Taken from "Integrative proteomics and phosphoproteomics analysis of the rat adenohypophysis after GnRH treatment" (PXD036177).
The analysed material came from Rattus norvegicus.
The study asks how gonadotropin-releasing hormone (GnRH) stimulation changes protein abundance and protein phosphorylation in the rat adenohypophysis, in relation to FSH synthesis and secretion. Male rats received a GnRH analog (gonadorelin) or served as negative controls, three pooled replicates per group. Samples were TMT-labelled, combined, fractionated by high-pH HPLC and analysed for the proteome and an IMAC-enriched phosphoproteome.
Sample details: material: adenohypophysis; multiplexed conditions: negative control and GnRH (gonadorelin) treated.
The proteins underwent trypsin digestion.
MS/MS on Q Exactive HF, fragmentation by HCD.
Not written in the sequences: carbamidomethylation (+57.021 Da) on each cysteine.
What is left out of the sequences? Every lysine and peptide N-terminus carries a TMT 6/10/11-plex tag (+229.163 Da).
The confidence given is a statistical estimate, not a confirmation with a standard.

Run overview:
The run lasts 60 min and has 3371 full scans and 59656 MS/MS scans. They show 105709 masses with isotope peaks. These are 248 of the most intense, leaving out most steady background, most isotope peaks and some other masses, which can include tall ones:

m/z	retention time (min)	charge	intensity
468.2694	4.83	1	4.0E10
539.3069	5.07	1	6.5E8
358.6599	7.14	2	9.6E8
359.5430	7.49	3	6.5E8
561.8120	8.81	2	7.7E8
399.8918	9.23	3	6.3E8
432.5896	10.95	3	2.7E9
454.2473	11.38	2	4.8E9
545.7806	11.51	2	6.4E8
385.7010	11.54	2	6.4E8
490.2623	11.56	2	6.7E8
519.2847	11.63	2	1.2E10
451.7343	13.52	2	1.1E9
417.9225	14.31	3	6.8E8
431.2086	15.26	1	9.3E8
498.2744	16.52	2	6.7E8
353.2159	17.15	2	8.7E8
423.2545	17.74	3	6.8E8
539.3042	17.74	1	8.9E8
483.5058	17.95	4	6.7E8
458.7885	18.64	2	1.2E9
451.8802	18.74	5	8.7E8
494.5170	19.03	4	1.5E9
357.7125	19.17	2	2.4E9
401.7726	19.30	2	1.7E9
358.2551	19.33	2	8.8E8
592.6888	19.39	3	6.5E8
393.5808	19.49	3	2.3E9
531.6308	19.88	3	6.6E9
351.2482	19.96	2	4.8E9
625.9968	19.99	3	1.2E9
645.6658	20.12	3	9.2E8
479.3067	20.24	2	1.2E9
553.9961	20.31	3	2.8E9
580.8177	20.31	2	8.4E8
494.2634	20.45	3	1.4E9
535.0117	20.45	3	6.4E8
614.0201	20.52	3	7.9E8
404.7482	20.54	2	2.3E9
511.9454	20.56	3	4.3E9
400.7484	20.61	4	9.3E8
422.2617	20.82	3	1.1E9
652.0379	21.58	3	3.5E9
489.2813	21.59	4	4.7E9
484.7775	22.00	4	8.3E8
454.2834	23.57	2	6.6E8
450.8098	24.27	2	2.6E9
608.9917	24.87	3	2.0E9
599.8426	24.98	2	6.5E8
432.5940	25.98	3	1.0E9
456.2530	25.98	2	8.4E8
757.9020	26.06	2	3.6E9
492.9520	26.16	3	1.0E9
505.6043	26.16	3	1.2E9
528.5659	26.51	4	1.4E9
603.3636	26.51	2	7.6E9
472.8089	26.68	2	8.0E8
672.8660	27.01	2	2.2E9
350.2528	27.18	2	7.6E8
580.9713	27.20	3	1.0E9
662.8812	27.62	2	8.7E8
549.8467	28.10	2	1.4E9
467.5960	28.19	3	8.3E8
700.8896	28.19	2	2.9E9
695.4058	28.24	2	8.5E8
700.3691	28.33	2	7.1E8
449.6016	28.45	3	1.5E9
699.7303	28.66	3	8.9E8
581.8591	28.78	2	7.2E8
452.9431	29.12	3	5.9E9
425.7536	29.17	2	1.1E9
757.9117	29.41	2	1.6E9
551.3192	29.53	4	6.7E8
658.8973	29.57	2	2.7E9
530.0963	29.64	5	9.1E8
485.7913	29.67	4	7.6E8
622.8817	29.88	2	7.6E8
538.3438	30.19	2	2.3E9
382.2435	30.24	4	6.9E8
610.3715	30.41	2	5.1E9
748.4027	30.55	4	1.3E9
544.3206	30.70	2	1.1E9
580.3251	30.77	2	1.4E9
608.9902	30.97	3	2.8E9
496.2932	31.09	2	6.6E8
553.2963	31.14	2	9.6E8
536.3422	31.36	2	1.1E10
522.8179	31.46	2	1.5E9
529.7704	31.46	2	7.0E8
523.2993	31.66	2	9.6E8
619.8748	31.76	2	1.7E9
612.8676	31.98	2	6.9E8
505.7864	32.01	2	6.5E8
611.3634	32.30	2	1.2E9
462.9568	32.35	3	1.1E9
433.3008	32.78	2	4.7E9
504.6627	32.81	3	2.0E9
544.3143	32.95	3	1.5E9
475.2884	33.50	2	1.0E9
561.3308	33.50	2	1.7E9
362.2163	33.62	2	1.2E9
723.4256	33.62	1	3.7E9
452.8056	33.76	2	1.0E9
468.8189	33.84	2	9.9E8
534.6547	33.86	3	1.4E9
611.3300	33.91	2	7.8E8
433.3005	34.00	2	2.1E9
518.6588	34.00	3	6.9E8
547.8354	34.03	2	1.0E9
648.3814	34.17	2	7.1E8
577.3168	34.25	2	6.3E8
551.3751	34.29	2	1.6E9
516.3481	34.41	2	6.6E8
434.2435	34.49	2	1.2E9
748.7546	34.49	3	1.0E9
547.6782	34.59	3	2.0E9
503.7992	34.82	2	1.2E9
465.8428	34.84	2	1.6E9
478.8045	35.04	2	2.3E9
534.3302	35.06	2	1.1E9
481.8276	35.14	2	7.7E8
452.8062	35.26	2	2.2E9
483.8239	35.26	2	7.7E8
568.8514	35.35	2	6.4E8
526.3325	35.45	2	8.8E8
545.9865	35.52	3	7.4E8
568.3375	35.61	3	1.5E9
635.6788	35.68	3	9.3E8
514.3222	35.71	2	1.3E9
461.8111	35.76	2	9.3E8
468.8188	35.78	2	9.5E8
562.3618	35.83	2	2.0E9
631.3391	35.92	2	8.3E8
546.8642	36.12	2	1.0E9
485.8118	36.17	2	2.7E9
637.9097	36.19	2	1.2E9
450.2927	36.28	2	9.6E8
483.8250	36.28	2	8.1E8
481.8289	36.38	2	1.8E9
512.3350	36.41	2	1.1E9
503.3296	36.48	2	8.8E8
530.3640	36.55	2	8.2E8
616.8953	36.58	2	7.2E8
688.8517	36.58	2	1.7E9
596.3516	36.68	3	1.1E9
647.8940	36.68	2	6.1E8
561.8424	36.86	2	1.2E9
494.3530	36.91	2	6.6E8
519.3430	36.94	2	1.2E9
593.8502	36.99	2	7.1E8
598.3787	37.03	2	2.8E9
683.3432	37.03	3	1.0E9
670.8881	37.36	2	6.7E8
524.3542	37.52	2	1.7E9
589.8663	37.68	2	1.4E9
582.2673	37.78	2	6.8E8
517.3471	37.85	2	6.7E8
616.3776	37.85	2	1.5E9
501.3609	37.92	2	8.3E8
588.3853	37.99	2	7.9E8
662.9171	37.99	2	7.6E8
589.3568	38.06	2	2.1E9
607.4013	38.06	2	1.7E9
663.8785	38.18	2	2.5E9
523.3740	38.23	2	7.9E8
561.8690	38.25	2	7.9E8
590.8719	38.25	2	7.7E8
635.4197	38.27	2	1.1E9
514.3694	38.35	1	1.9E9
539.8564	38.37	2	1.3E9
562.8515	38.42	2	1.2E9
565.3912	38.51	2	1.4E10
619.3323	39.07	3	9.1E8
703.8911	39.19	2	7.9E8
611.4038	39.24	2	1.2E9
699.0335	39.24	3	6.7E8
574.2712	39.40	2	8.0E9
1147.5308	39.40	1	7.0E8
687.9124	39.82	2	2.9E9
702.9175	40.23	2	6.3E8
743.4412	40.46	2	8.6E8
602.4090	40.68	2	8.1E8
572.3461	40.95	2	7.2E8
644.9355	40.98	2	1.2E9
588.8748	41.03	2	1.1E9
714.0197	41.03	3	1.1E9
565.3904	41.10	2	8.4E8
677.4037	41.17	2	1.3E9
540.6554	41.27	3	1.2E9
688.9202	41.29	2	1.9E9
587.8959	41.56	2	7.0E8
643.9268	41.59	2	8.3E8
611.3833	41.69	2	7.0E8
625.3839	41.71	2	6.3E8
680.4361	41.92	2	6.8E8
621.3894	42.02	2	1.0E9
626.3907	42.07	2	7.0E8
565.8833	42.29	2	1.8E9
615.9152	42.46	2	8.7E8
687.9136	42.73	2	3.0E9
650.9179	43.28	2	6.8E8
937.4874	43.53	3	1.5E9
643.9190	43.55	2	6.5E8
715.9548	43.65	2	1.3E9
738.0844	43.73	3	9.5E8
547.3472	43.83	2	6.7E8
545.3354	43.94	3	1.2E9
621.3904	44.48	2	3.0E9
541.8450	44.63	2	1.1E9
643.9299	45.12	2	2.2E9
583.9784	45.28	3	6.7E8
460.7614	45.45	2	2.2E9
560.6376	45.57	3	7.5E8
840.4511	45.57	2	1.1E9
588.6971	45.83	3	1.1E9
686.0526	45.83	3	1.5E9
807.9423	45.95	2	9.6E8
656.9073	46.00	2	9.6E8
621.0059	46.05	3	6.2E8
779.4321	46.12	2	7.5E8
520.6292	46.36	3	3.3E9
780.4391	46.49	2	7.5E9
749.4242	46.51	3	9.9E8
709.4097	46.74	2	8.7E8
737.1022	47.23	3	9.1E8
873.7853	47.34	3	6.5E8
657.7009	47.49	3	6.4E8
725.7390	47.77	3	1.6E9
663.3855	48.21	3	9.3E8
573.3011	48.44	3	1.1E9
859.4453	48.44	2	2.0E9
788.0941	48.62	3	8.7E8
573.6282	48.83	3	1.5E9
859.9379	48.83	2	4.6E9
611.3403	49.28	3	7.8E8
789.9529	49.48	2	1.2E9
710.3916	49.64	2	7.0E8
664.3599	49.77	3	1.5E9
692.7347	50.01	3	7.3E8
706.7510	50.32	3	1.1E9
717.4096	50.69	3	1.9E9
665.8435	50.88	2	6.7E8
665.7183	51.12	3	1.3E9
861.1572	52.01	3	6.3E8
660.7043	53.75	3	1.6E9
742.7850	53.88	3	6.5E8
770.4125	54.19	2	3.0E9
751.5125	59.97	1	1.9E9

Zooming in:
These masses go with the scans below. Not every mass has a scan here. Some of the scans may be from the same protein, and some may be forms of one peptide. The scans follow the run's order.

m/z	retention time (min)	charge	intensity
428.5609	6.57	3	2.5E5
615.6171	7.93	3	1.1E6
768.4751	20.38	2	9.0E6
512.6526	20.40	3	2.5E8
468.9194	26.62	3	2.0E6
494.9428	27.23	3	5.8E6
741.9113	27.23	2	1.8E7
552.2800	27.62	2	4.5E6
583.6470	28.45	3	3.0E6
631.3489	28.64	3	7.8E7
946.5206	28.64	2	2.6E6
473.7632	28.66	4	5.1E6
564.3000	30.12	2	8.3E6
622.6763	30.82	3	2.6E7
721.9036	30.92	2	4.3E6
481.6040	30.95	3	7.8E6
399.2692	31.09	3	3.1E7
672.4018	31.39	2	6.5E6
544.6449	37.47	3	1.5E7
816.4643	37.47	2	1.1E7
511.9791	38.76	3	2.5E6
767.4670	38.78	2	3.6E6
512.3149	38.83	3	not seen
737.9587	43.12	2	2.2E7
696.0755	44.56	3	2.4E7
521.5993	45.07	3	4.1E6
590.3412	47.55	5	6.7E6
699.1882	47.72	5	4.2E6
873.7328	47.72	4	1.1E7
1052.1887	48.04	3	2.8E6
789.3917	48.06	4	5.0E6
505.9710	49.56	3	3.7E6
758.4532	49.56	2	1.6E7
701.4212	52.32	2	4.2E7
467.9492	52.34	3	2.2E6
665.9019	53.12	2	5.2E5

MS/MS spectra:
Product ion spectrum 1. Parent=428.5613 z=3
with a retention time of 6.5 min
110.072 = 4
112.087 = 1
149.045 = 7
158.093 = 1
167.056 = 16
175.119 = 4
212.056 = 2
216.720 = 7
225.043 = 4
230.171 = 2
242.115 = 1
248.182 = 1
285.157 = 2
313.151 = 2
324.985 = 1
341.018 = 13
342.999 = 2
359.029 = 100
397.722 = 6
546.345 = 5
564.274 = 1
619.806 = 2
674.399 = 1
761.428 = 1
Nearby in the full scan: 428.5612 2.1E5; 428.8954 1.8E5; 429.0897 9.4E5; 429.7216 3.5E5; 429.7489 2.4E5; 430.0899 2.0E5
Proposed peptides: unassigned

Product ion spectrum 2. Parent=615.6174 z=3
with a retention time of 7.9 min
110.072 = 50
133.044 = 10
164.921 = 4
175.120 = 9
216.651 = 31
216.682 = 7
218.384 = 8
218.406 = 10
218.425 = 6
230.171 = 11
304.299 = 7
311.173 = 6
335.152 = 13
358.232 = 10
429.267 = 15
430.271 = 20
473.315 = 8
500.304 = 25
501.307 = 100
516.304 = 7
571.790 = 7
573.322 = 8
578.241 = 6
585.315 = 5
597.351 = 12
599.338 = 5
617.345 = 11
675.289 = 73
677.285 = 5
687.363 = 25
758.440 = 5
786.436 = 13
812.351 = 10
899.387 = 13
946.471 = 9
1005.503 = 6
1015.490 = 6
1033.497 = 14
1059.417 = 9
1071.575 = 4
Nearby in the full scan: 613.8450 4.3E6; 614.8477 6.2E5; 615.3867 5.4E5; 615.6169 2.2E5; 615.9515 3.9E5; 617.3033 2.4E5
Proposed peptides:
1. TGQGNVCSHPNECR: 0.99
Assignments:
m/z 110.072: Imm-H
m/z 133.044: Imm-C(cam)
m/z 175.120: y1
m/z 230.171: intact tag
m/z 335.152: y2
m/z 516.304: b3
m/z 573.322: b4
m/z 578.241: y4
m/z 675.289: y5
m/z 687.363: b5
m/z 758.440: a6
m/z 786.436: b6
m/z 812.351: y6
m/z 899.387: y7
m/z 946.471: b7
m/z 1005.503: a8
m/z 1015.490: b8-H2O
m/z 1033.497: b8
m/z 1059.417: y8

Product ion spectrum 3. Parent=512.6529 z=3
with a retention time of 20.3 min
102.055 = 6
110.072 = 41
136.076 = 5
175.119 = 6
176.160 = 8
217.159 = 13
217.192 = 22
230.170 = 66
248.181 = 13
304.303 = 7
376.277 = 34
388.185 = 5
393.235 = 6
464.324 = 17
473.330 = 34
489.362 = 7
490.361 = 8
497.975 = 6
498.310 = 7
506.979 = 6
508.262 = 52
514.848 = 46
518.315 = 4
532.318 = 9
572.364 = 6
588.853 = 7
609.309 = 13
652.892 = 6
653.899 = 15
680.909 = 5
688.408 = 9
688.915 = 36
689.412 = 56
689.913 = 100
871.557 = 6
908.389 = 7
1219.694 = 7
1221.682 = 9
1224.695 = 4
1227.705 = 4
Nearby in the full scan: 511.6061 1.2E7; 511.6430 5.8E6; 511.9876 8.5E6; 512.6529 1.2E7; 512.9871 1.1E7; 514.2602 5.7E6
Proposed peptides:
1. YDTPKPK: 0.99
Assignments:
m/z 136.076: Imm-Y
m/z 230.170: intact tag
m/z 376.277: y1
m/z 393.235: b1
m/z 464.324: y4(2+)
m/z 473.330: y2
m/z 506.979: p-NH3(3+)
m/z 508.262: b2
m/z 514.848: y5(2+)
m/z 532.318: b5(2+)
m/z 572.364: y6(2+)
m/z 609.309: b3

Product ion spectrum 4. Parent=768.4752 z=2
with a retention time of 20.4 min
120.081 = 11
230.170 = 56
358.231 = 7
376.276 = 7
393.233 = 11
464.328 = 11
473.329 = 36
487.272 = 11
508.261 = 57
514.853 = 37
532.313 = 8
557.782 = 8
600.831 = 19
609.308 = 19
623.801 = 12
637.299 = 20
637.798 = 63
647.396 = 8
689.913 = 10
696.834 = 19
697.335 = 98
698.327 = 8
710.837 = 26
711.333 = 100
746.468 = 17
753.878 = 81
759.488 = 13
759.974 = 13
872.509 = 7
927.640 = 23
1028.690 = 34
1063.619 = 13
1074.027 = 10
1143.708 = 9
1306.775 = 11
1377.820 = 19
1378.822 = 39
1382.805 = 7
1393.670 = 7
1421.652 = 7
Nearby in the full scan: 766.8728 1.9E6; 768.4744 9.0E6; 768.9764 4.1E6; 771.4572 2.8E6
Same neutral mass as scan 3, in a different charge state and at about the same time. Recurring here: scan 3's b1, b2, b3, b5(2+), y1, y2, y4(2+) and y5(2+).
Proposed peptides:
1. YDTPKPK: 0.99
Assignments:
m/z 230.170: intact tag
m/z 376.276: y1
m/z 393.233: b1
m/z 464.328: y4(2+)
m/z 473.329: y2
m/z 508.261: b2
m/z 514.853: y5(2+)
m/z 532.313: b5(2+)
m/z 609.308: b3
m/z 927.640: y4
m/z 1028.690: y5
m/z 1063.619: b5
m/z 1143.708: y6

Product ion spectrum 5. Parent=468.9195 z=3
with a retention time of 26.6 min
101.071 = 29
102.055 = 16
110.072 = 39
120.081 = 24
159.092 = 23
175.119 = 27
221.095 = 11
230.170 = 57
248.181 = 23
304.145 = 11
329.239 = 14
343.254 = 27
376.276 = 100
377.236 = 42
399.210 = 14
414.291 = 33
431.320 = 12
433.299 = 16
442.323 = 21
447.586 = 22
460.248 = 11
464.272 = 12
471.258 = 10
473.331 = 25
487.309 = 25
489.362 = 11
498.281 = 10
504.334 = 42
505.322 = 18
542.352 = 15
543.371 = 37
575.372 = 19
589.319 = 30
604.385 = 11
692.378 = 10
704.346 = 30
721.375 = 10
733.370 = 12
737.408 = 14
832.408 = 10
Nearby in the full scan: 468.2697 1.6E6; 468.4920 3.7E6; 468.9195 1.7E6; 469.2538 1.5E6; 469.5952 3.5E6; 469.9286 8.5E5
Proposed peptides:
1. FSLDSQVSHR: 0.99
Assignments:
m/z 101.071: Imm-Q
m/z 110.072: Imm-H
m/z 120.081: Imm-F
m/z 175.119: y1
m/z 230.170: intact tag
m/z 377.236: b1
m/z 399.210: y3
m/z 464.272: b2
m/z 498.281: y4
m/z 692.378: b4
Another precursor seems to contribute: FPDDQAQK/3 at m/z 469.59, with y1 376.276, y2 504.334, y3 575.372, b3 589.319, b4 704.346, b5 832.408

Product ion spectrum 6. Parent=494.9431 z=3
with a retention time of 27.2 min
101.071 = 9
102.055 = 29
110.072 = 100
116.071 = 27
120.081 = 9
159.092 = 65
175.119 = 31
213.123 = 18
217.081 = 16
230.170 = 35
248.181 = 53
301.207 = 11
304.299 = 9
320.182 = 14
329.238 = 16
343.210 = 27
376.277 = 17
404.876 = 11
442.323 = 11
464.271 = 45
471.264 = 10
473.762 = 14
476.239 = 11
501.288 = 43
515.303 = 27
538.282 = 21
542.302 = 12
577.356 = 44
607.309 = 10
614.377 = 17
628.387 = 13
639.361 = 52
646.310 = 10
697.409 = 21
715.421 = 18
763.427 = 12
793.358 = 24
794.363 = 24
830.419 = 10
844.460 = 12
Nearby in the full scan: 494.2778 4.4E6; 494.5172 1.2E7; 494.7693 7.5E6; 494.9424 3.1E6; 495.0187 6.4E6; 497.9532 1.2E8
Proposed peptides:
1. GVDLTEPAQPAR: 0.99
Assignments:
m/z 101.071: Imm-Q
m/z 102.055: Imm-E
m/z 175.119: y1
m/z 230.170: intact tag
m/z 320.182: y6(2+)
m/z 343.210: y3
m/z 471.264: y4
m/z 501.288: b3
m/z 542.302: y5
m/z 614.377: b4
m/z 639.361: y6
m/z 697.409: b5-H2O
m/z 715.421: b5
m/z 844.460: b6

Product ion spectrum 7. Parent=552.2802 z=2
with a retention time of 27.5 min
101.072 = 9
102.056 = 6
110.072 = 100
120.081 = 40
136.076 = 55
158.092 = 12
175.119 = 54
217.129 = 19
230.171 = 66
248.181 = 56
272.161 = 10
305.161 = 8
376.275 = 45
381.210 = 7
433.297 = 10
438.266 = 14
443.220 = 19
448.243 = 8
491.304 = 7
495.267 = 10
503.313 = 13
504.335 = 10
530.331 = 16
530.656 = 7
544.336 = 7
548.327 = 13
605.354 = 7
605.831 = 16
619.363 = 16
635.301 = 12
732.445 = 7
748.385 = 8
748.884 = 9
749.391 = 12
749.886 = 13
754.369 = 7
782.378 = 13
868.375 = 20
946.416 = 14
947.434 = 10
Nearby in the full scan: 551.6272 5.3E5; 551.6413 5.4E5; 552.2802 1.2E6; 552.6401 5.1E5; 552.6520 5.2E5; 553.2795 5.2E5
Proposed peptides:
1. CGSTFFR: 0.55
Assignments:
m/z 120.081: Imm-F
m/z 158.092: y1-NH3
m/z 175.119: y1
m/z 230.171: intact tag
m/z 305.161: y2-NH3
m/z 635.301: b4
m/z 782.378: b5

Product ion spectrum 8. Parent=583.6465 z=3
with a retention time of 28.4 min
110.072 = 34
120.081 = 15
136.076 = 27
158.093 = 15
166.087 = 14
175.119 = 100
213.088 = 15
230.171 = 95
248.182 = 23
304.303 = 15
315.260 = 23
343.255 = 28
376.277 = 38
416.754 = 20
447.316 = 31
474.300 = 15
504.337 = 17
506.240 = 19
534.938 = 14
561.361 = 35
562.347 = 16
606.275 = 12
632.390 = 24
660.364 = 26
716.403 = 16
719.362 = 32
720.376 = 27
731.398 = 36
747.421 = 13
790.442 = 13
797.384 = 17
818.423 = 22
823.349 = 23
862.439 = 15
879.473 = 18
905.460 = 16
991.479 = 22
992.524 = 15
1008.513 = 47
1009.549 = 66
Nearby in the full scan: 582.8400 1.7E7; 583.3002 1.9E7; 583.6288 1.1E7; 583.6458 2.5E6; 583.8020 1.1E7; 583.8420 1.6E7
Proposed peptides:
1. N[Deamidated]CTIVSPDAGGAK: 0.98
Assignments:
m/z 230.171: intact tag
m/z 376.277: y1
m/z 447.316: y2
m/z 504.337: y3
m/z 561.361: y4
m/z 606.275: b3
m/z 632.390: y5
m/z 719.362: b4
m/z 747.421: y6
m/z 818.423: b5
m/z 905.460: b6

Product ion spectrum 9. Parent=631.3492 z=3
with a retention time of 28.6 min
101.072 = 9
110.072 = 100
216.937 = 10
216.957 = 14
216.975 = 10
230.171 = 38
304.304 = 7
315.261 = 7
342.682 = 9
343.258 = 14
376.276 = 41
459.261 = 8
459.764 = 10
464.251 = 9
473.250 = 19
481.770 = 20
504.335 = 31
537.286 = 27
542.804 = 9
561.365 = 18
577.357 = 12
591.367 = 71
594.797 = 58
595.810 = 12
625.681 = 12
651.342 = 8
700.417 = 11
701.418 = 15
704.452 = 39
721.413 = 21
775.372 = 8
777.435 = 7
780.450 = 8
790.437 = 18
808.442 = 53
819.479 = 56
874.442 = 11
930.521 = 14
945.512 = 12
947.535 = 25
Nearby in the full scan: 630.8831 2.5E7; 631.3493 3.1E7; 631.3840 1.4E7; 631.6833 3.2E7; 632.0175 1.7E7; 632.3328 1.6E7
Proposed peptides:
1. IFSGSSHQDLSQK: 0.99
Assignments:
m/z 101.072: Imm-Q
m/z 110.072: Imm-H
m/z 230.171: intact tag
m/z 315.261: a1
m/z 343.258: b1
m/z 376.276: y1
m/z 464.251: b7-H2O(2+)
m/z 473.250: b7(2+)
m/z 504.335: y2
m/z 537.286: b8(2+)
m/z 542.804: y7(2+)
m/z 577.357: b3
m/z 591.367: y3
m/z 594.797: b9(2+)
m/z 625.681: p-NH3(3+)
m/z 651.342: b10(2+)
m/z 704.452: y4
m/z 721.413: b5
m/z 780.450: a6
m/z 790.437: b6-H2O
m/z 808.442: b6
m/z 819.479: y5
m/z 930.521: y6-NH3
m/z 945.512: b7
m/z 947.535: y6

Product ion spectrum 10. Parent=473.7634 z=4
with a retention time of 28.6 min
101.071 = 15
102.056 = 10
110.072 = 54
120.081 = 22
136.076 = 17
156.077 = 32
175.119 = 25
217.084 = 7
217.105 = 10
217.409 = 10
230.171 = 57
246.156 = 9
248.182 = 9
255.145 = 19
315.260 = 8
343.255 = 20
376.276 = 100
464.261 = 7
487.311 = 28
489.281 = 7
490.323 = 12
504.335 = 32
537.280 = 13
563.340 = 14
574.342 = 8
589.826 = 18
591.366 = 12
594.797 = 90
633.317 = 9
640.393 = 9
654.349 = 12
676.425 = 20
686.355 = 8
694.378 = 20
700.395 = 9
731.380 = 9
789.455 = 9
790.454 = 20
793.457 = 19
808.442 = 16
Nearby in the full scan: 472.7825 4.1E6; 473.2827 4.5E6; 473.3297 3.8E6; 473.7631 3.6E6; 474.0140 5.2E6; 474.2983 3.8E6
The same neutral mass as scan 9, at another charge and at about the same time. The peaks in common include scan 9's b1, b6, b8(2+), b9(2+), y1, y2 and y3.
Proposed peptides:
1. IFSGSSHQDLSQK: 0.99
Assignments:
m/z 101.071: Imm-Q
m/z 110.072: Imm-H
m/z 120.081: Imm-F
m/z 230.171: intact tag
m/z 315.260: a1
m/z 343.255: b1
m/z 376.276: y1
m/z 487.311: y2-NH3
m/z 490.323: b2
m/z 504.335: y2
m/z 537.280: b8(2+)
m/z 574.342: y3-NH3
m/z 591.366: y3
m/z 594.797: b9(2+)
m/z 808.442: b6

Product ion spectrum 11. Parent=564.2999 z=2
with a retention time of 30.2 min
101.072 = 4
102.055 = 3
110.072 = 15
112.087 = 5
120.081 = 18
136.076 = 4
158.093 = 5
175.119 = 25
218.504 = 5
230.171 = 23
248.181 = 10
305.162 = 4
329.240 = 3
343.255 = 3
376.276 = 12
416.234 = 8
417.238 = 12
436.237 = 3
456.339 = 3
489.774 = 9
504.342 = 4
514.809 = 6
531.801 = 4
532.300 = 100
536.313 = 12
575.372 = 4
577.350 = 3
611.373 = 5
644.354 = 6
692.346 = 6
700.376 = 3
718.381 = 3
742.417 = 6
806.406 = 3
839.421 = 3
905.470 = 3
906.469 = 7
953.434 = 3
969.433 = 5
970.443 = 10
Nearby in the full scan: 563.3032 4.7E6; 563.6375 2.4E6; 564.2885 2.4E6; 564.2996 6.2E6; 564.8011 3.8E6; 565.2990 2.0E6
Proposed peptides:
1. M[Oxidation]QGLMFR: 0.75
2. MQGLM[Oxidation]FR: 0.10
Assignments (first sequence):
m/z 101.072: Imm-Q
m/z 112.087: Imm-R-NH3
m/z 120.081: Imm-F
m/z 158.093: y1-NH3
m/z 175.119: y1
m/z 230.171: intact tag
m/z 305.162: y2-NH3
m/z 532.300: p-CH4SO(2+)
m/z 611.373: b4-CH4SO
m/z 742.417: b5-CH4SO
m/z 806.406: b5

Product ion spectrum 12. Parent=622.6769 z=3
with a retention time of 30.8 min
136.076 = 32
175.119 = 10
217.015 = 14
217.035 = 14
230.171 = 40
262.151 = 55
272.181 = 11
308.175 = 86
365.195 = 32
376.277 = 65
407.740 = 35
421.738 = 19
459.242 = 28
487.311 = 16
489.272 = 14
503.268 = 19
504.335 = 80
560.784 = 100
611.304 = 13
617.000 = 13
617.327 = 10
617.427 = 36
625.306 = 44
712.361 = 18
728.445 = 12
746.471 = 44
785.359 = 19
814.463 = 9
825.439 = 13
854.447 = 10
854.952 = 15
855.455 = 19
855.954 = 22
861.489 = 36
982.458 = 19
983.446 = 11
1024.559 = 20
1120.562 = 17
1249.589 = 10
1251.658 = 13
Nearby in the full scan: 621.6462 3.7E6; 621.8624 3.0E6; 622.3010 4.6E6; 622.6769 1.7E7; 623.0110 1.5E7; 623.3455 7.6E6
Proposed peptides:
1. RNDNIYDELQK: 0.99
Assignments:
m/z 136.076: Imm-Y
m/z 230.171: intact tag
m/z 308.175: b3(2+)
m/z 365.195: b4(2+)
m/z 376.277: y1
m/z 421.738: b5(2+)
m/z 487.311: y2-NH3
m/z 503.268: b6(2+)
m/z 504.335: y2
m/z 560.784: b7(2+)
m/z 617.000: p-NH3(3+)
m/z 625.306: b8(2+)
m/z 712.361: b4-NH3
m/z 728.445: y4-H2O
m/z 825.439: b5-NH3
m/z 861.489: y5
m/z 1024.559: y6
m/z 1120.562: b7

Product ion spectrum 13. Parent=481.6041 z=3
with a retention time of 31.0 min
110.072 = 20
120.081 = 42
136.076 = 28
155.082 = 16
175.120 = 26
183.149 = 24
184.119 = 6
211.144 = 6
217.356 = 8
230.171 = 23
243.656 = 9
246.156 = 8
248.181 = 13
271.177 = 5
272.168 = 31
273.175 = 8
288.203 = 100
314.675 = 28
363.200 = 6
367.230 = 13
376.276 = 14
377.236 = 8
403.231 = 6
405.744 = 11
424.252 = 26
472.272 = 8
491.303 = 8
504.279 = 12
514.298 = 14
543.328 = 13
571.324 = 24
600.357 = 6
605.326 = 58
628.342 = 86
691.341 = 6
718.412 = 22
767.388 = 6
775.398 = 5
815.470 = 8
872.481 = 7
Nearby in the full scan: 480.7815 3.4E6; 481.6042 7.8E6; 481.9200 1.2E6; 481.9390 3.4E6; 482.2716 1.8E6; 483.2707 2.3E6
Proposed peptides:
1. HGFGPITTDIR: 0.99
Assignments:
m/z 110.072: Imm-H
m/z 120.081: Imm-F
m/z 155.082: int(GP)
m/z 175.120: y1
m/z 183.149: int(PI-CO)
m/z 184.119: b1(2+)
m/z 211.144: int(PI)
m/z 230.171: intact tag
m/z 271.177: y2-NH3
m/z 288.203: y2
m/z 314.675: b4(2+)
m/z 363.200: b5(2+)
m/z 367.230: b1
m/z 403.231: y3
m/z 424.252: b2
m/z 504.279: y4
m/z 543.328: a3
m/z 571.324: b3
m/z 605.326: y5
m/z 628.342: b4
m/z 718.412: y6
m/z 815.470: y7
m/z 872.481: y8

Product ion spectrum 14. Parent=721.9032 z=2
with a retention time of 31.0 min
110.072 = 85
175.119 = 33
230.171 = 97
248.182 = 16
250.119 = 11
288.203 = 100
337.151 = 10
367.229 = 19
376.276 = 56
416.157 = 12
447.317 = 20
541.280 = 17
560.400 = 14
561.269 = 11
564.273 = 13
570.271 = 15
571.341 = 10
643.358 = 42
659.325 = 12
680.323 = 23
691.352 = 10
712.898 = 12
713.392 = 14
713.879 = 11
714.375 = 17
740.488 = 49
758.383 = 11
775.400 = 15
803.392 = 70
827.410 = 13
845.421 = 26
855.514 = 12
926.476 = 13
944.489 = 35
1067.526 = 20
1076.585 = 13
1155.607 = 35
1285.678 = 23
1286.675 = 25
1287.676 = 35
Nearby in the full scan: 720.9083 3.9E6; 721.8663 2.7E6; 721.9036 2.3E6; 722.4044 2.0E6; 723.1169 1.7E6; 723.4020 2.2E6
The same neutral mass as scan 13, in a different charge state and at about the same time. The peaks in common include that scan's b1, y1 and y2.
Proposed peptides:
1. HGFGPITTDIR: 0.90
Assignments:
m/z 110.072: Imm-H
m/z 175.119: y1
m/z 230.171: intact tag
m/z 288.203: y2
m/z 367.229: b1
m/z 712.898: p-H2O(2+)
m/z 713.392: p-NH3(2+)
m/z 1076.585: y10
m/z 1155.607: b9

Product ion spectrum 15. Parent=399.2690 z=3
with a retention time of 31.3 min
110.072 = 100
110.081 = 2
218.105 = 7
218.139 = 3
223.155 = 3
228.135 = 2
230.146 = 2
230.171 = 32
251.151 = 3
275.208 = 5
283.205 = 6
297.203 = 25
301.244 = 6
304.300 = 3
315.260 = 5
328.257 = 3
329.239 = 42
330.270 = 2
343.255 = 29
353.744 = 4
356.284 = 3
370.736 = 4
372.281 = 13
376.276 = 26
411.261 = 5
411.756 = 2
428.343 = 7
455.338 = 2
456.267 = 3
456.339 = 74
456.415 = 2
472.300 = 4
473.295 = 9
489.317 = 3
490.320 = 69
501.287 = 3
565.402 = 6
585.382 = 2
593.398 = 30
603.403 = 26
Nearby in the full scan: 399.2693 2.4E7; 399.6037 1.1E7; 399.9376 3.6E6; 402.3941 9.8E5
Proposed peptides:
1. LLGAVHK: 0.70
Assignments:
m/z 110.072: Imm-H
m/z 228.135: int(GAV)
m/z 230.171: intact tag
m/z 315.260: a1
m/z 343.255: b1
m/z 370.736: y5(2+)
m/z 376.276: y1
m/z 428.343: a2
m/z 456.339: b2

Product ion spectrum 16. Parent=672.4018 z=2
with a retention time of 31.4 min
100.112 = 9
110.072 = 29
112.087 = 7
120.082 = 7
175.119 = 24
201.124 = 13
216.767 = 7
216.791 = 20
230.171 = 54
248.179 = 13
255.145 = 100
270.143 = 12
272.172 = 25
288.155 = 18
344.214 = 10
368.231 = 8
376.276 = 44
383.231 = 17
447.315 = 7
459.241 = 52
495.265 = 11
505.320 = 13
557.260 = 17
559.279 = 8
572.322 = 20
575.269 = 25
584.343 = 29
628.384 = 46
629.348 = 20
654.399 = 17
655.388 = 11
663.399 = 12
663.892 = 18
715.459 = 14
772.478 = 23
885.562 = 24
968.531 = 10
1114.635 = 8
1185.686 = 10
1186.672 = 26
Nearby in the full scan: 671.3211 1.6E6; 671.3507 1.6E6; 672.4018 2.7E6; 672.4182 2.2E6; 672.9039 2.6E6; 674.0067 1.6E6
Proposed peptides:
1. NDLGPIEK: 0.99
Assignments:
m/z 230.171: intact tag
m/z 344.214: b1
m/z 376.276: y1
m/z 459.241: b2
m/z 505.320: y2
m/z 572.322: b3
m/z 629.348: b4
m/z 663.399: p-H2O(2+)
m/z 663.892: p-NH3(2+)
m/z 715.459: y4
m/z 772.478: y5
m/z 885.562: y6
m/z 968.531: b7

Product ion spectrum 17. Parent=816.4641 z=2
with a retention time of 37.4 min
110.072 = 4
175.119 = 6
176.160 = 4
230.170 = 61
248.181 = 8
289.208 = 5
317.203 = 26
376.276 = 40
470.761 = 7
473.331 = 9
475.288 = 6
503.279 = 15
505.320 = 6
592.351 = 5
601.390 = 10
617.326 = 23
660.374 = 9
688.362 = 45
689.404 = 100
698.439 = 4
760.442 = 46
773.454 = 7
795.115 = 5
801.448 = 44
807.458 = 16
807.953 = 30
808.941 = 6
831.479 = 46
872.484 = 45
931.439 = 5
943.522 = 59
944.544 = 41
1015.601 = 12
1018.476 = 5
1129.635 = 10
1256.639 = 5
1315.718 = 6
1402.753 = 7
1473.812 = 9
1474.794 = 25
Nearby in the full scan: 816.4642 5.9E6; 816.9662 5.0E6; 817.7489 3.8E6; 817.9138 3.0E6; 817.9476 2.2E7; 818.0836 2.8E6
Proposed peptides:
1. SWNALAAPSEK: 0.99
Assignments:
m/z 230.170: intact tag
m/z 289.208: a1
m/z 317.203: b1
m/z 376.276: y1
m/z 475.288: a2
m/z 503.279: b2
m/z 505.320: y2
m/z 592.351: y3
m/z 617.326: b3
m/z 688.362: b4
m/z 689.404: y4
m/z 760.442: y5
m/z 773.454: a5
m/z 801.448: b5
m/z 807.458: p-H2O(2+)
m/z 807.953: p-NH3(2+)
m/z 831.479: y6
m/z 872.484: b6
m/z 943.522: b7
m/z 1015.601: y8
m/z 1129.635: y9
m/z 1256.639: b10
m/z 1315.718: y10

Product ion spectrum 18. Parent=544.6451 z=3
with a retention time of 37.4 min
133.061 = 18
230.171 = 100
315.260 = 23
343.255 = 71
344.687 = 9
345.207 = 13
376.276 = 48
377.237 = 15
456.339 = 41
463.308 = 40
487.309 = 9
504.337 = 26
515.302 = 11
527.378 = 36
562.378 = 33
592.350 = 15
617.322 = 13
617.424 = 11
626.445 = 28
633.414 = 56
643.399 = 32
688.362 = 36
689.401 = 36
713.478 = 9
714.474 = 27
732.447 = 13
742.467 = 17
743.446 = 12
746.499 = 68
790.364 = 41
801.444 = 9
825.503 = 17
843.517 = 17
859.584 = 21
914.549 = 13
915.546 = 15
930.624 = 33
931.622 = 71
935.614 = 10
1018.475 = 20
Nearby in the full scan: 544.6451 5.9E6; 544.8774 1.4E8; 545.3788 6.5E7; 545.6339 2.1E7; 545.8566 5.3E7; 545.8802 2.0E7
Same neutral mass as scan 17, at another charge and at about the same time. The peaks in common include scan 17's b3, b4, b5, y1, y3 and y4.
Proposed peptides:
1. SWNALAAPSEK: 0.99
Assignments:
m/z 230.171: intact tag
m/z 345.207: y4(2+)
m/z 376.276: y1
m/z 487.309: y2-H2O
m/z 592.350: y3
m/z 617.322: b3
m/z 688.362: b4
m/z 689.401: y4
m/z 801.444: b5

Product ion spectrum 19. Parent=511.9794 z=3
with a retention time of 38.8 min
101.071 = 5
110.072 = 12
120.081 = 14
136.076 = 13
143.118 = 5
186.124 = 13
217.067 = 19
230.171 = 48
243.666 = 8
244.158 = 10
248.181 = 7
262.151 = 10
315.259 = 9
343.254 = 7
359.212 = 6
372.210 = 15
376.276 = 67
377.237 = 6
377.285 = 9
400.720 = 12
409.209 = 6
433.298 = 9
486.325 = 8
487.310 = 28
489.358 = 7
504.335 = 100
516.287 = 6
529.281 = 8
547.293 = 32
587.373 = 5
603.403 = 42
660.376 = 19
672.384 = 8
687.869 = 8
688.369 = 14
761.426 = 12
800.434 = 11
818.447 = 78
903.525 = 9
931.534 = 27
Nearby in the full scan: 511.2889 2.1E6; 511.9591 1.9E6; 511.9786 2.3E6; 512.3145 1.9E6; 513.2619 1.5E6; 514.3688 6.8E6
Proposed peptides:
1. ESTLTGLVQK: 0.99
Assignments:
m/z 101.071: Imm-Q
m/z 230.171: intact tag
m/z 244.158: y2-NH3(2+)
m/z 359.212: b1
m/z 376.276: y1
m/z 486.325: y2-H2O
m/z 487.310: y2-NH3
m/z 504.335: y2
m/z 529.281: b3-H2O
m/z 547.293: b3
m/z 603.403: y3
m/z 660.376: b4
m/z 761.426: b5
m/z 800.434: b6-H2O
m/z 818.447: b6
m/z 931.534: b7

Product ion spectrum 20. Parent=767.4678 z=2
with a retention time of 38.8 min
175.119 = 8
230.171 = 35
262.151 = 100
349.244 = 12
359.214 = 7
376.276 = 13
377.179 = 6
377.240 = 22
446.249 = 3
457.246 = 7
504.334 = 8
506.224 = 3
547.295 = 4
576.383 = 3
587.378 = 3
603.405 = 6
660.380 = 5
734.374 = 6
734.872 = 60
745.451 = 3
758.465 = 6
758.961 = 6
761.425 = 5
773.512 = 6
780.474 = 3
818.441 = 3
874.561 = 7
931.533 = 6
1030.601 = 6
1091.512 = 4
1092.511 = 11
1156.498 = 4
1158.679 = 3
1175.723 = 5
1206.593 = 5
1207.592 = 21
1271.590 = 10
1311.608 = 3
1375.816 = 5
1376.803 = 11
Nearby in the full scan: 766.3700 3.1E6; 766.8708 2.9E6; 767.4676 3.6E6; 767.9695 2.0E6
The same neutral mass as scan 19, in a different charge state and at about the same time. Shared peaks include that scan's b3, b4, b5, b6, b7, y1, y2 and y3.
Proposed peptides:
1. ESTLTGLVQK: 0.99
Assignments:
m/z 230.171: intact tag
m/z 359.214: b1
m/z 376.276: y1
m/z 446.249: b2
m/z 504.334: y2
m/z 547.295: b3
m/z 603.405: y3
m/z 660.380: b4
m/z 758.465: p-H2O(2+)
m/z 758.961: p-NH3(2+)
m/z 761.425: b5
m/z 773.512: y5
m/z 818.441: b6
m/z 874.561: y6
m/z 931.533: b7
m/z 1030.601: b8
m/z 1175.723: y9

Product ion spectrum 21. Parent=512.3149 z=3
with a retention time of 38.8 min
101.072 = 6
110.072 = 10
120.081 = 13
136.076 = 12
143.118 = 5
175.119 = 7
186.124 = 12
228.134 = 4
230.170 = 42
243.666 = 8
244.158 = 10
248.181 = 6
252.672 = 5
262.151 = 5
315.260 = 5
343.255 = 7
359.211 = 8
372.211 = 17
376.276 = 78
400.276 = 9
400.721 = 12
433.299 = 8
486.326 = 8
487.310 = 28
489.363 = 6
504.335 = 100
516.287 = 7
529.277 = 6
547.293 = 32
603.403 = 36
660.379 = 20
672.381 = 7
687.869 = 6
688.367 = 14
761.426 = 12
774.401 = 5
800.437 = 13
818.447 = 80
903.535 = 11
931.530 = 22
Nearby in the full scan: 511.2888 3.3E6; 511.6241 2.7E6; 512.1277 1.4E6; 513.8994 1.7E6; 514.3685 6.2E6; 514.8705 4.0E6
Proposed peptides:
1. ESTLTGLVQK picked at isotope +1: 0.99
Assignments:
m/z 101.072: Imm-Q
m/z 228.134: int(VQ)
m/z 230.170: intact tag
m/z 244.158: y2-NH3(2+)
m/z 252.672: y2(2+)
m/z 359.211: b1
m/z 376.276: y1
m/z 486.326: y2-H2O
m/z 487.310: y2-NH3
m/z 504.335: y2
m/z 529.277: b3-H2O
m/z 547.293: b3
m/z 603.403: y3
m/z 660.379: b4
m/z 761.426: b5
m/z 800.437: b6-H2O
m/z 818.447: b6
m/z 903.535: a7
m/z 931.530: b7

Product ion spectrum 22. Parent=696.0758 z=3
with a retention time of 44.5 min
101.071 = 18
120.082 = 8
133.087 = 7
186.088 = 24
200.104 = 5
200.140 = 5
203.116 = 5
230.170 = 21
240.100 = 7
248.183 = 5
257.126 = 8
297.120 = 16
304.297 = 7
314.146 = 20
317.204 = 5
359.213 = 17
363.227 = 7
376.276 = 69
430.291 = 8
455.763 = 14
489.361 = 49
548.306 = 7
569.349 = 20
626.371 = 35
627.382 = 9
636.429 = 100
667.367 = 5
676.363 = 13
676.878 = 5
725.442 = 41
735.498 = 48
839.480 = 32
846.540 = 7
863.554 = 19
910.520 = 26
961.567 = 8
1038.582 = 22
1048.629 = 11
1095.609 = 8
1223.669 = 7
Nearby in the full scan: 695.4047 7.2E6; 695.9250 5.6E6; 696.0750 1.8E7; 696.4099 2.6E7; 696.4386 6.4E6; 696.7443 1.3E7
Proposed peptides:
1. EPLGVNAQGQQVFLK: 0.99
Assignments:
m/z 101.071: Imm-Q
m/z 120.082: Imm-F
m/z 186.088: int(NA)
m/z 200.104: int(AQ)
m/z 230.170: intact tag
m/z 257.126: int(QQ)
m/z 314.146: int(NAQ)
m/z 359.213: b1
m/z 376.276: y1
m/z 489.361: y2
m/z 569.349: b3
m/z 626.371: b4
m/z 636.429: y3
m/z 725.442: b5
m/z 735.498: y4
m/z 839.480: b6
m/z 863.554: y5
m/z 910.520: b7
m/z 1038.582: b8
m/z 1048.629: y7
m/z 1095.609: b9
m/z 1223.669: b10

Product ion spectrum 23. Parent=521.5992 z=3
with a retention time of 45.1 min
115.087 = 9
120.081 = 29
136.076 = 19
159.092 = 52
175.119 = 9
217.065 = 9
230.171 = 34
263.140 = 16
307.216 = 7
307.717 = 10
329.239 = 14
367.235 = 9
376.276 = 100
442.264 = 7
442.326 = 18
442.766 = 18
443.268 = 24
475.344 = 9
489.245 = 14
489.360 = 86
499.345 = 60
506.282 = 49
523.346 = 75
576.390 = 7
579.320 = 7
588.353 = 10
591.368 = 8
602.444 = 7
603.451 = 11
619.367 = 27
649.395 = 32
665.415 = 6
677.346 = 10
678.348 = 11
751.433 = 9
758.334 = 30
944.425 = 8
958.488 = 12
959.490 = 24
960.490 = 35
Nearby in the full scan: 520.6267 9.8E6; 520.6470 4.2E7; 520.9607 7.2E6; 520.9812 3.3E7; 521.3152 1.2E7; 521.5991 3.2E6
Proposed peptides:
1. FEIWDT[Dehydrated]AGQER: 0.40
2. FEIWD[Dehydrated]TAGQER: 0.20
Assignments (first sequence):
m/z 120.081: Imm-F
m/z 159.092: Imm-W
m/z 175.119: y1
m/z 230.171: intact tag
m/z 489.245: y4
m/z 506.282: b2
m/z 591.368: a3
m/z 619.367: b3
m/z 944.425: y8

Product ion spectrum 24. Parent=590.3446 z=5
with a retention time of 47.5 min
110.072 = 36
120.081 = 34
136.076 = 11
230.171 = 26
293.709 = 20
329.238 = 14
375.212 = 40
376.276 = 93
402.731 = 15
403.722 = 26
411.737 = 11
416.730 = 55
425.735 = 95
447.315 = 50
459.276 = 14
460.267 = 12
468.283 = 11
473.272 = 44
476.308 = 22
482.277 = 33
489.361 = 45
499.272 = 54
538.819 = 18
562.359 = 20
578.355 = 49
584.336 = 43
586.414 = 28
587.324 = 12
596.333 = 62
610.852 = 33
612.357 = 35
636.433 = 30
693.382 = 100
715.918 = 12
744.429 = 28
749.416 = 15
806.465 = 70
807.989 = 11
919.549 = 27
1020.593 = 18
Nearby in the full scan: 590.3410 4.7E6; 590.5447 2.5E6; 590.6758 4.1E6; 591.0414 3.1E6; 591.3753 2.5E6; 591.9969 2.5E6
Against scan 22, this peptide measures about 861.48 Da heavier. Shared peaks include scan 22's y1, y2 and y3.
Proposed peptides:
1. IDFEKEPLGVNAQGQQVFLK: 0.90
Assignments:
m/z 120.081: Imm-F
m/z 230.171: intact tag
m/z 376.276: y1
m/z 489.361: y2
m/z 610.852: b6(2+)
m/z 636.433: y3
m/z 715.918: b8(2+)
m/z 744.429: b9(2+)

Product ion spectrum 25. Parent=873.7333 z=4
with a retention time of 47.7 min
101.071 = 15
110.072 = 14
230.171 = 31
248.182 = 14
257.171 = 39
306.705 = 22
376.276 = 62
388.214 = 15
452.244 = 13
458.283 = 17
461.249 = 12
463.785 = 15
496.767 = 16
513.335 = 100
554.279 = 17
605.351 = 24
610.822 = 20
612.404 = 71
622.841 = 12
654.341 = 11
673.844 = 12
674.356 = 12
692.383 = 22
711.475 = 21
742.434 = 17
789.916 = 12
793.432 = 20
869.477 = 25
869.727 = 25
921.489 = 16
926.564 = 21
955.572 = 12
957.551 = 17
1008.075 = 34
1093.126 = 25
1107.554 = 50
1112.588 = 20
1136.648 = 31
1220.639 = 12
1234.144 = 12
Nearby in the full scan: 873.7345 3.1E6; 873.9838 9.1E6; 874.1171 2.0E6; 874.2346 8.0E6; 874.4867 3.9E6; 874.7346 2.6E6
Proposed peptides:
1. EVFSTQADLSGITGDKDLMVSQVVHK: 0.99
Assignments:
m/z 101.071: Imm-Q
m/z 110.072: Imm-H
m/z 230.171: intact tag
m/z 257.171: y2(2+)
m/z 306.705: y3(2+)
m/z 376.276: y1
m/z 458.283: b2
m/z 463.785: y6(2+)
m/z 513.335: y2
m/z 605.351: b3
m/z 612.404: y3
m/z 692.383: b4
m/z 711.475: y4
m/z 793.432: b5
m/z 869.477: p-NH3(4+)
m/z 869.727: p-NH3(4+) M+1
m/z 921.489: b6
m/z 926.564: y6
m/z 957.551: y13(2+)
m/z 1008.075: y14(2+)
m/z 1093.126: y16(2+)
m/z 1107.554: b8
m/z 1136.648: y17(2+)
m/z 1220.639: b9
m/z 1234.144: b19(2+)

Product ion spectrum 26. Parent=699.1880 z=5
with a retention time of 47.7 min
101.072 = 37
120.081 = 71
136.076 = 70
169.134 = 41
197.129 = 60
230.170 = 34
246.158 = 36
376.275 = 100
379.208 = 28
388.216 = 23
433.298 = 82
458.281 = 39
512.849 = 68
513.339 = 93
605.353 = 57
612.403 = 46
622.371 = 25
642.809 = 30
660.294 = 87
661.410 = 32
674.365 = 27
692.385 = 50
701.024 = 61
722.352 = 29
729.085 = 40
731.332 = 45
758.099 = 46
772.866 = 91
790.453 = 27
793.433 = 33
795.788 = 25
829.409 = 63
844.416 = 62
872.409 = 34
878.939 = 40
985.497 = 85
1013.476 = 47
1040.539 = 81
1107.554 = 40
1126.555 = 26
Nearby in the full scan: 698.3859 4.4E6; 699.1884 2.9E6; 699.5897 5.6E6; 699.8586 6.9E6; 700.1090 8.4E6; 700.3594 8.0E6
Same neutral mass as scan 25, at another charge and at about the same time. The peaks in common include that scan's b2, b3, b4, b5, b8, y1, y2 and y3.
Proposed peptides:
1. EVFSTQADLSGITGDKDLMVSQVVHK: 0.90
Assignments:
m/z 101.072: Imm-Q
m/z 120.081: Imm-F
m/z 230.170: intact tag
m/z 376.275: y1
m/z 458.281: b2
m/z 513.339: y2
m/z 605.353: b3
m/z 612.403: y3
m/z 674.365: b4-H2O
m/z 692.385: b4
m/z 729.085: y16(3+)
m/z 758.099: y17(3+)
m/z 793.433: b5
m/z 795.788: y18(3+)
m/z 1107.554: b8
Another precursor seems to contribute: FNDEHIPDSPYLVPVIAPSDDAR/4 at m/z 699.86, with y2 246.158, y6 660.294, y7 731.332, y8 844.416, b5 872.409, b6 985.497, y10 1040.539

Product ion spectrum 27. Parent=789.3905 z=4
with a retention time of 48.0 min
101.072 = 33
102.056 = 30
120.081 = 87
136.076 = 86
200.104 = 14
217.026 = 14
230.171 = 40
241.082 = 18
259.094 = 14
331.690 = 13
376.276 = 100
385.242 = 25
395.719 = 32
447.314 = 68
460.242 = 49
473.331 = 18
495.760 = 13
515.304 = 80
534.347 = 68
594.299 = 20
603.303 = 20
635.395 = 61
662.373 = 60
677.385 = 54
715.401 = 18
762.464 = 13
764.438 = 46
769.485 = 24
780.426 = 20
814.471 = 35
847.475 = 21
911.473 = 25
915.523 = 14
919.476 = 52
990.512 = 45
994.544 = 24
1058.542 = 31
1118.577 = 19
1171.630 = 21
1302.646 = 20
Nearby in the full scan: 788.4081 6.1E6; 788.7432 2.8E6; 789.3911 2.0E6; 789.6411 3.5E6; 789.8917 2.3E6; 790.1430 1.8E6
Proposed peptides:
1. AVDFQEAQSYADDNSLLFM[Oxidation]ETSAK: 0.99
Assignments:
m/z 101.072: Imm-Q
m/z 102.056: Imm-E
m/z 120.081: Imm-F
m/z 136.076: Imm-Y
m/z 200.104: int(AQ)
m/z 230.171: intact tag
m/z 376.276: y1
m/z 447.314: y2
m/z 515.304: b3
m/z 534.347: y3
m/z 635.395: y4
m/z 662.373: b4
m/z 764.438: y5
m/z 847.475: y6-CH4SO
m/z 911.473: y6
m/z 919.476: b6
m/z 990.512: b7
m/z 994.544: y7-CH4SO
m/z 1058.542: y7
m/z 1118.577: b8
m/z 1171.630: y8

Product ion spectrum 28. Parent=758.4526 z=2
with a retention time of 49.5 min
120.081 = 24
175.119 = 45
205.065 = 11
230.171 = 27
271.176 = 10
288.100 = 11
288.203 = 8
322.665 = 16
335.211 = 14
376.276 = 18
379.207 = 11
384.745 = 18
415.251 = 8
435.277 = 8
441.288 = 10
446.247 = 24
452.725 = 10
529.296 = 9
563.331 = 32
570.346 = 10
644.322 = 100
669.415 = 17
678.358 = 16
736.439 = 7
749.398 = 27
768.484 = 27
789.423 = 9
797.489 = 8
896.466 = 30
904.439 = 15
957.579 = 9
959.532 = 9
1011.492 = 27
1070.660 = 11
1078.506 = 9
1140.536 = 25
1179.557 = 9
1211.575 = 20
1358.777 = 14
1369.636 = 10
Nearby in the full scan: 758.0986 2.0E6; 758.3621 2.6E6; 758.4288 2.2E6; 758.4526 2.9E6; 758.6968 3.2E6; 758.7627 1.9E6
Proposed peptides:
1. TDITEVALGVLR: 0.99
Assignments:
m/z 175.119: y1
m/z 230.171: intact tag
m/z 271.176: y2-NH3
m/z 288.203: y2
m/z 446.247: b2
m/z 789.423: b5
m/z 957.579: y9
m/z 959.532: b7
m/z 1070.660: y10
Another precursor seems to contribute: GQNDLM[Oxidation]GTAEDFADQFLR/3 at m/z 758.36, with b2 415.251, b3 529.296, y4 563.331, b4 644.322, y5 678.358, y6 749.398, y7 896.466, b6 904.439, y8 1011.492, y9 1140.536, y10 1211.575, y12 1369.636

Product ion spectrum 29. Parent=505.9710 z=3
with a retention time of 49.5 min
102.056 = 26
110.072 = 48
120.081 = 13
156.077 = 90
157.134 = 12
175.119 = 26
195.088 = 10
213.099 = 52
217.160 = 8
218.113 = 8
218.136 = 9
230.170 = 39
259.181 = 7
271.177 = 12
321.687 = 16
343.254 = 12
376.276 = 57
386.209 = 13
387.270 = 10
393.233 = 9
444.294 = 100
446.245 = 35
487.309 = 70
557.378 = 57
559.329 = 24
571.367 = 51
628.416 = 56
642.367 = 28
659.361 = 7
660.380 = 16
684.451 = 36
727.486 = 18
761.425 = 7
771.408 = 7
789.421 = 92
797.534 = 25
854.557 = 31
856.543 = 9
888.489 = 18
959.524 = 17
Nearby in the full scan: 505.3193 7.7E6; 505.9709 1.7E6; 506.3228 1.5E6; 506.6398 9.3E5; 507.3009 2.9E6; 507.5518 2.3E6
Same neutral mass as scan 28, at another charge and at about the same time. Recurring here: scan 28's b2, b5, b7 and y1.
Proposed peptides:
1. TDITEVALGVLR: 0.99
Assignments:
m/z 102.056: Imm-E
m/z 175.119: y1
m/z 230.170: intact tag
m/z 271.177: y2-NH3
m/z 387.270: y3
m/z 444.294: y4
m/z 446.245: b2
m/z 557.378: y5
m/z 559.329: b3
m/z 628.416: y6
m/z 642.367: b4-H2O
m/z 660.380: b4
m/z 727.486: y7
m/z 761.425: a5
m/z 771.408: b5-H2O
m/z 789.421: b5
m/z 888.489: b6
m/z 959.524: b7

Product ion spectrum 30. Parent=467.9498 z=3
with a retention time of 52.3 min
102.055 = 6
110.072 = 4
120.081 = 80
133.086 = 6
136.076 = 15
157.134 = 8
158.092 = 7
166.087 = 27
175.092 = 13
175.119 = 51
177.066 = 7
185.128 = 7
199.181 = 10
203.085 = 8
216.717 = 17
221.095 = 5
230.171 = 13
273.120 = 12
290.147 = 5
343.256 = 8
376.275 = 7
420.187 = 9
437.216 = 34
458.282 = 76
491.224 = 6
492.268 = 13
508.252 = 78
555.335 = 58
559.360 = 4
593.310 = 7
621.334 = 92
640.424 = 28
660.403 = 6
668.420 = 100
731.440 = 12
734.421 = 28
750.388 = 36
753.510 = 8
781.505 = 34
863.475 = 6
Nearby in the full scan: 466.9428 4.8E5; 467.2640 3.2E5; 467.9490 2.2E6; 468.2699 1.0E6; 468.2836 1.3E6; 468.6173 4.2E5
Proposed peptides:
1. LDPLIIAFDR: 0.99
Assignments:
m/z 120.081: Imm-F
m/z 157.134: int(IA-CO)
m/z 158.092: y1-NH3
m/z 175.119: y1
m/z 185.128: int(IA)
m/z 230.171: intact tag
m/z 273.120: y2-NH3
m/z 290.147: y2
m/z 343.256: b1
m/z 420.187: y3-NH3
m/z 437.216: y3
m/z 458.282: b2
m/z 491.224: y4-NH3
m/z 508.252: y4
m/z 555.335: b3
m/z 621.334: y5
m/z 640.424: a4
m/z 668.420: b4
m/z 734.421: y6
m/z 753.510: a5
m/z 781.505: b5

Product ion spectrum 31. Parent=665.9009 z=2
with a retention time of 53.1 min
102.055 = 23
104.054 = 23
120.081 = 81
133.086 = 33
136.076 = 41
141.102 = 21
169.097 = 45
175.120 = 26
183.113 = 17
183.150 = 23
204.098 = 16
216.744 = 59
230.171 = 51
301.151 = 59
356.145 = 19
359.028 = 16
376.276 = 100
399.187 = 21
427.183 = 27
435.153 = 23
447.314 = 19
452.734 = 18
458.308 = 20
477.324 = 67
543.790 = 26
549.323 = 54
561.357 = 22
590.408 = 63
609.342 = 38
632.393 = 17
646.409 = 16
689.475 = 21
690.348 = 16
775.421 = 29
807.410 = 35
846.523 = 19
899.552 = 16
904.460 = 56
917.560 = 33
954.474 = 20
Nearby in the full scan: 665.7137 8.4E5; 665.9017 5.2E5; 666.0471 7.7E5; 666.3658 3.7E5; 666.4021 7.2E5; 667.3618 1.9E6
Proposed peptides:
1. LVGFISAIPAN: 0.65
Assignments:
m/z 120.081: Imm-F
m/z 204.098: y2
m/z 230.171: intact tag
m/z 301.151: y3
m/z 646.409: b4
m/z 846.523: b6
m/z 899.552: b7-H2O
m/z 917.560: b7

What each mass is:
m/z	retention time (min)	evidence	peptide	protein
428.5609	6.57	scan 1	unknown	-
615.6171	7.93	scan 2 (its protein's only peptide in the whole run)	TGQGNVCSHPNECR	Crybg3 (rests on one peptide)
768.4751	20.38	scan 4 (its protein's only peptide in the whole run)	YDTPKPK	Ssr2 (rests on one peptide)
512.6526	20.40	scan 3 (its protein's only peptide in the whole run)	YDTPKPK	Ssr2 (rests on one peptide)
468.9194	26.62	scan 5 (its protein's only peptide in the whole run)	FSLDSQVSHR	Setx (rests on one peptide)
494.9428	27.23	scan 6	GVDLTEPAQPAR	Rab5a
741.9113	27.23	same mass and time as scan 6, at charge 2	GVDLTEPAQPAR	Rab5a
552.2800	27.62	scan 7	CGSTFFR (uncertain)	Micu2, if the peptide is right
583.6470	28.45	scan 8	N[Deamidated]CTIVSPDAGGAK	Prps1
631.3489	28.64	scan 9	IFSGSSHQDLSQK	Prps1
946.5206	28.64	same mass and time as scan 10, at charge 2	IFSGSSHQDLSQK	Prps1
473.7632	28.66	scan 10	IFSGSSHQDLSQK	Prps1
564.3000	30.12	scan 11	M[Oxidation]QGLMFR (site uncertain)	Fam136a
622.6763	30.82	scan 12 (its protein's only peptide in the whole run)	RNDNIYDELQK	Fhit (rests on one peptide)
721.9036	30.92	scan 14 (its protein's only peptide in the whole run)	HGFGPITTDIR	Msra (rests on one peptide)
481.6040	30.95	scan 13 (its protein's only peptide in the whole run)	HGFGPITTDIR	Msra (rests on one peptide)
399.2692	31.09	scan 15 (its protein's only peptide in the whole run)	LLGAVHK (uncertain)	Mtnap1, if the peptide is right (rests on one peptide)
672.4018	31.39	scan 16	NDLGPIEK	Micu2
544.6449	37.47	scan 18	SWNALAAPSEK	Aco1
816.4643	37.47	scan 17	SWNALAAPSEK	Aco1
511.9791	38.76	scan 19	ESTLTGLVQK	Micu2
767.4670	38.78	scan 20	ESTLTGLVQK	Micu2
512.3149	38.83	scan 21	ESTLTGLVQK picked at isotope +1	Micu2
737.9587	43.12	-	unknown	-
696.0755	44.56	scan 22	EPLGVNAQGQQVFLK	Aco1
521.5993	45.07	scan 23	FEIWDT[Dehydrated]AGQER (only a guess)	Rab5a, if the peptide is right
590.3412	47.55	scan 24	IDFEKEPLGVNAQGQQVFLK	Aco1
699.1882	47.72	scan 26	EVFSTQADLSGITGDKDLMVSQVVHK	Serpina3n
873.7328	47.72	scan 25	EVFSTQADLSGITGDKDLMVSQVVHK	Serpina3n
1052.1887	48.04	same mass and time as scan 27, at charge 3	AVDFQEAQSYADDNSLLFM[Oxidation]ETSAK	Rab5a
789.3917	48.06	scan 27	AVDFQEAQSYADDNSLLFM[Oxidation]ETSAK	Rab5a
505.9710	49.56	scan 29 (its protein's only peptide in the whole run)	TDITEVALGVLR	Fdxr (rests on one peptide)
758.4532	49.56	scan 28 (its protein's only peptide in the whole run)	TDITEVALGVLR	Fdxr (rests on one peptide)
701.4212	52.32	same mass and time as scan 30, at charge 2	LDPLIIAFDR	Serpina3n
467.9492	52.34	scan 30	LDPLIIAFDR	Serpina3n
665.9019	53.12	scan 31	LVGFISAIPAN (uncertain)	Nmt1, if the peptide is right

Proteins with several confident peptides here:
- Scans 6 and 27: 2 peptides of Ras-related protein Rab-5A (Rab5a, M0RC99). These scans cover residues 142-165 and 198-209 of its 215 residues. Scan 23 may belong here too.
- Scans 8, 9 and 10: 2 peptides of Ribose-phosphate pyrophosphokinase 1 (Prps1, P60892). These scans cover residues 6-18 and 164-176 of its 318 residues.
- Scans 16, 19, 20 and 21: 2 peptides of Calcium uptake protein 2, mitochondrial (Micu2, F1LMJ8). These scans cover residues 91-108 of its 460 residues. Scan 7 may belong here too.
- Scans 17, 18, 22 and 24: 3 peptides of Cytoplasmic aconitate hydratase (Aco1, Q63270). These scans cover residues 568-587 and 622-632 of its 889 residues.
- Scans 25, 26 and 30: 2 peptides of Serine protease inhibitor A3N (Serpina3n, P09006). These scans cover residues 333-358 and 385-394 of its 418 residues.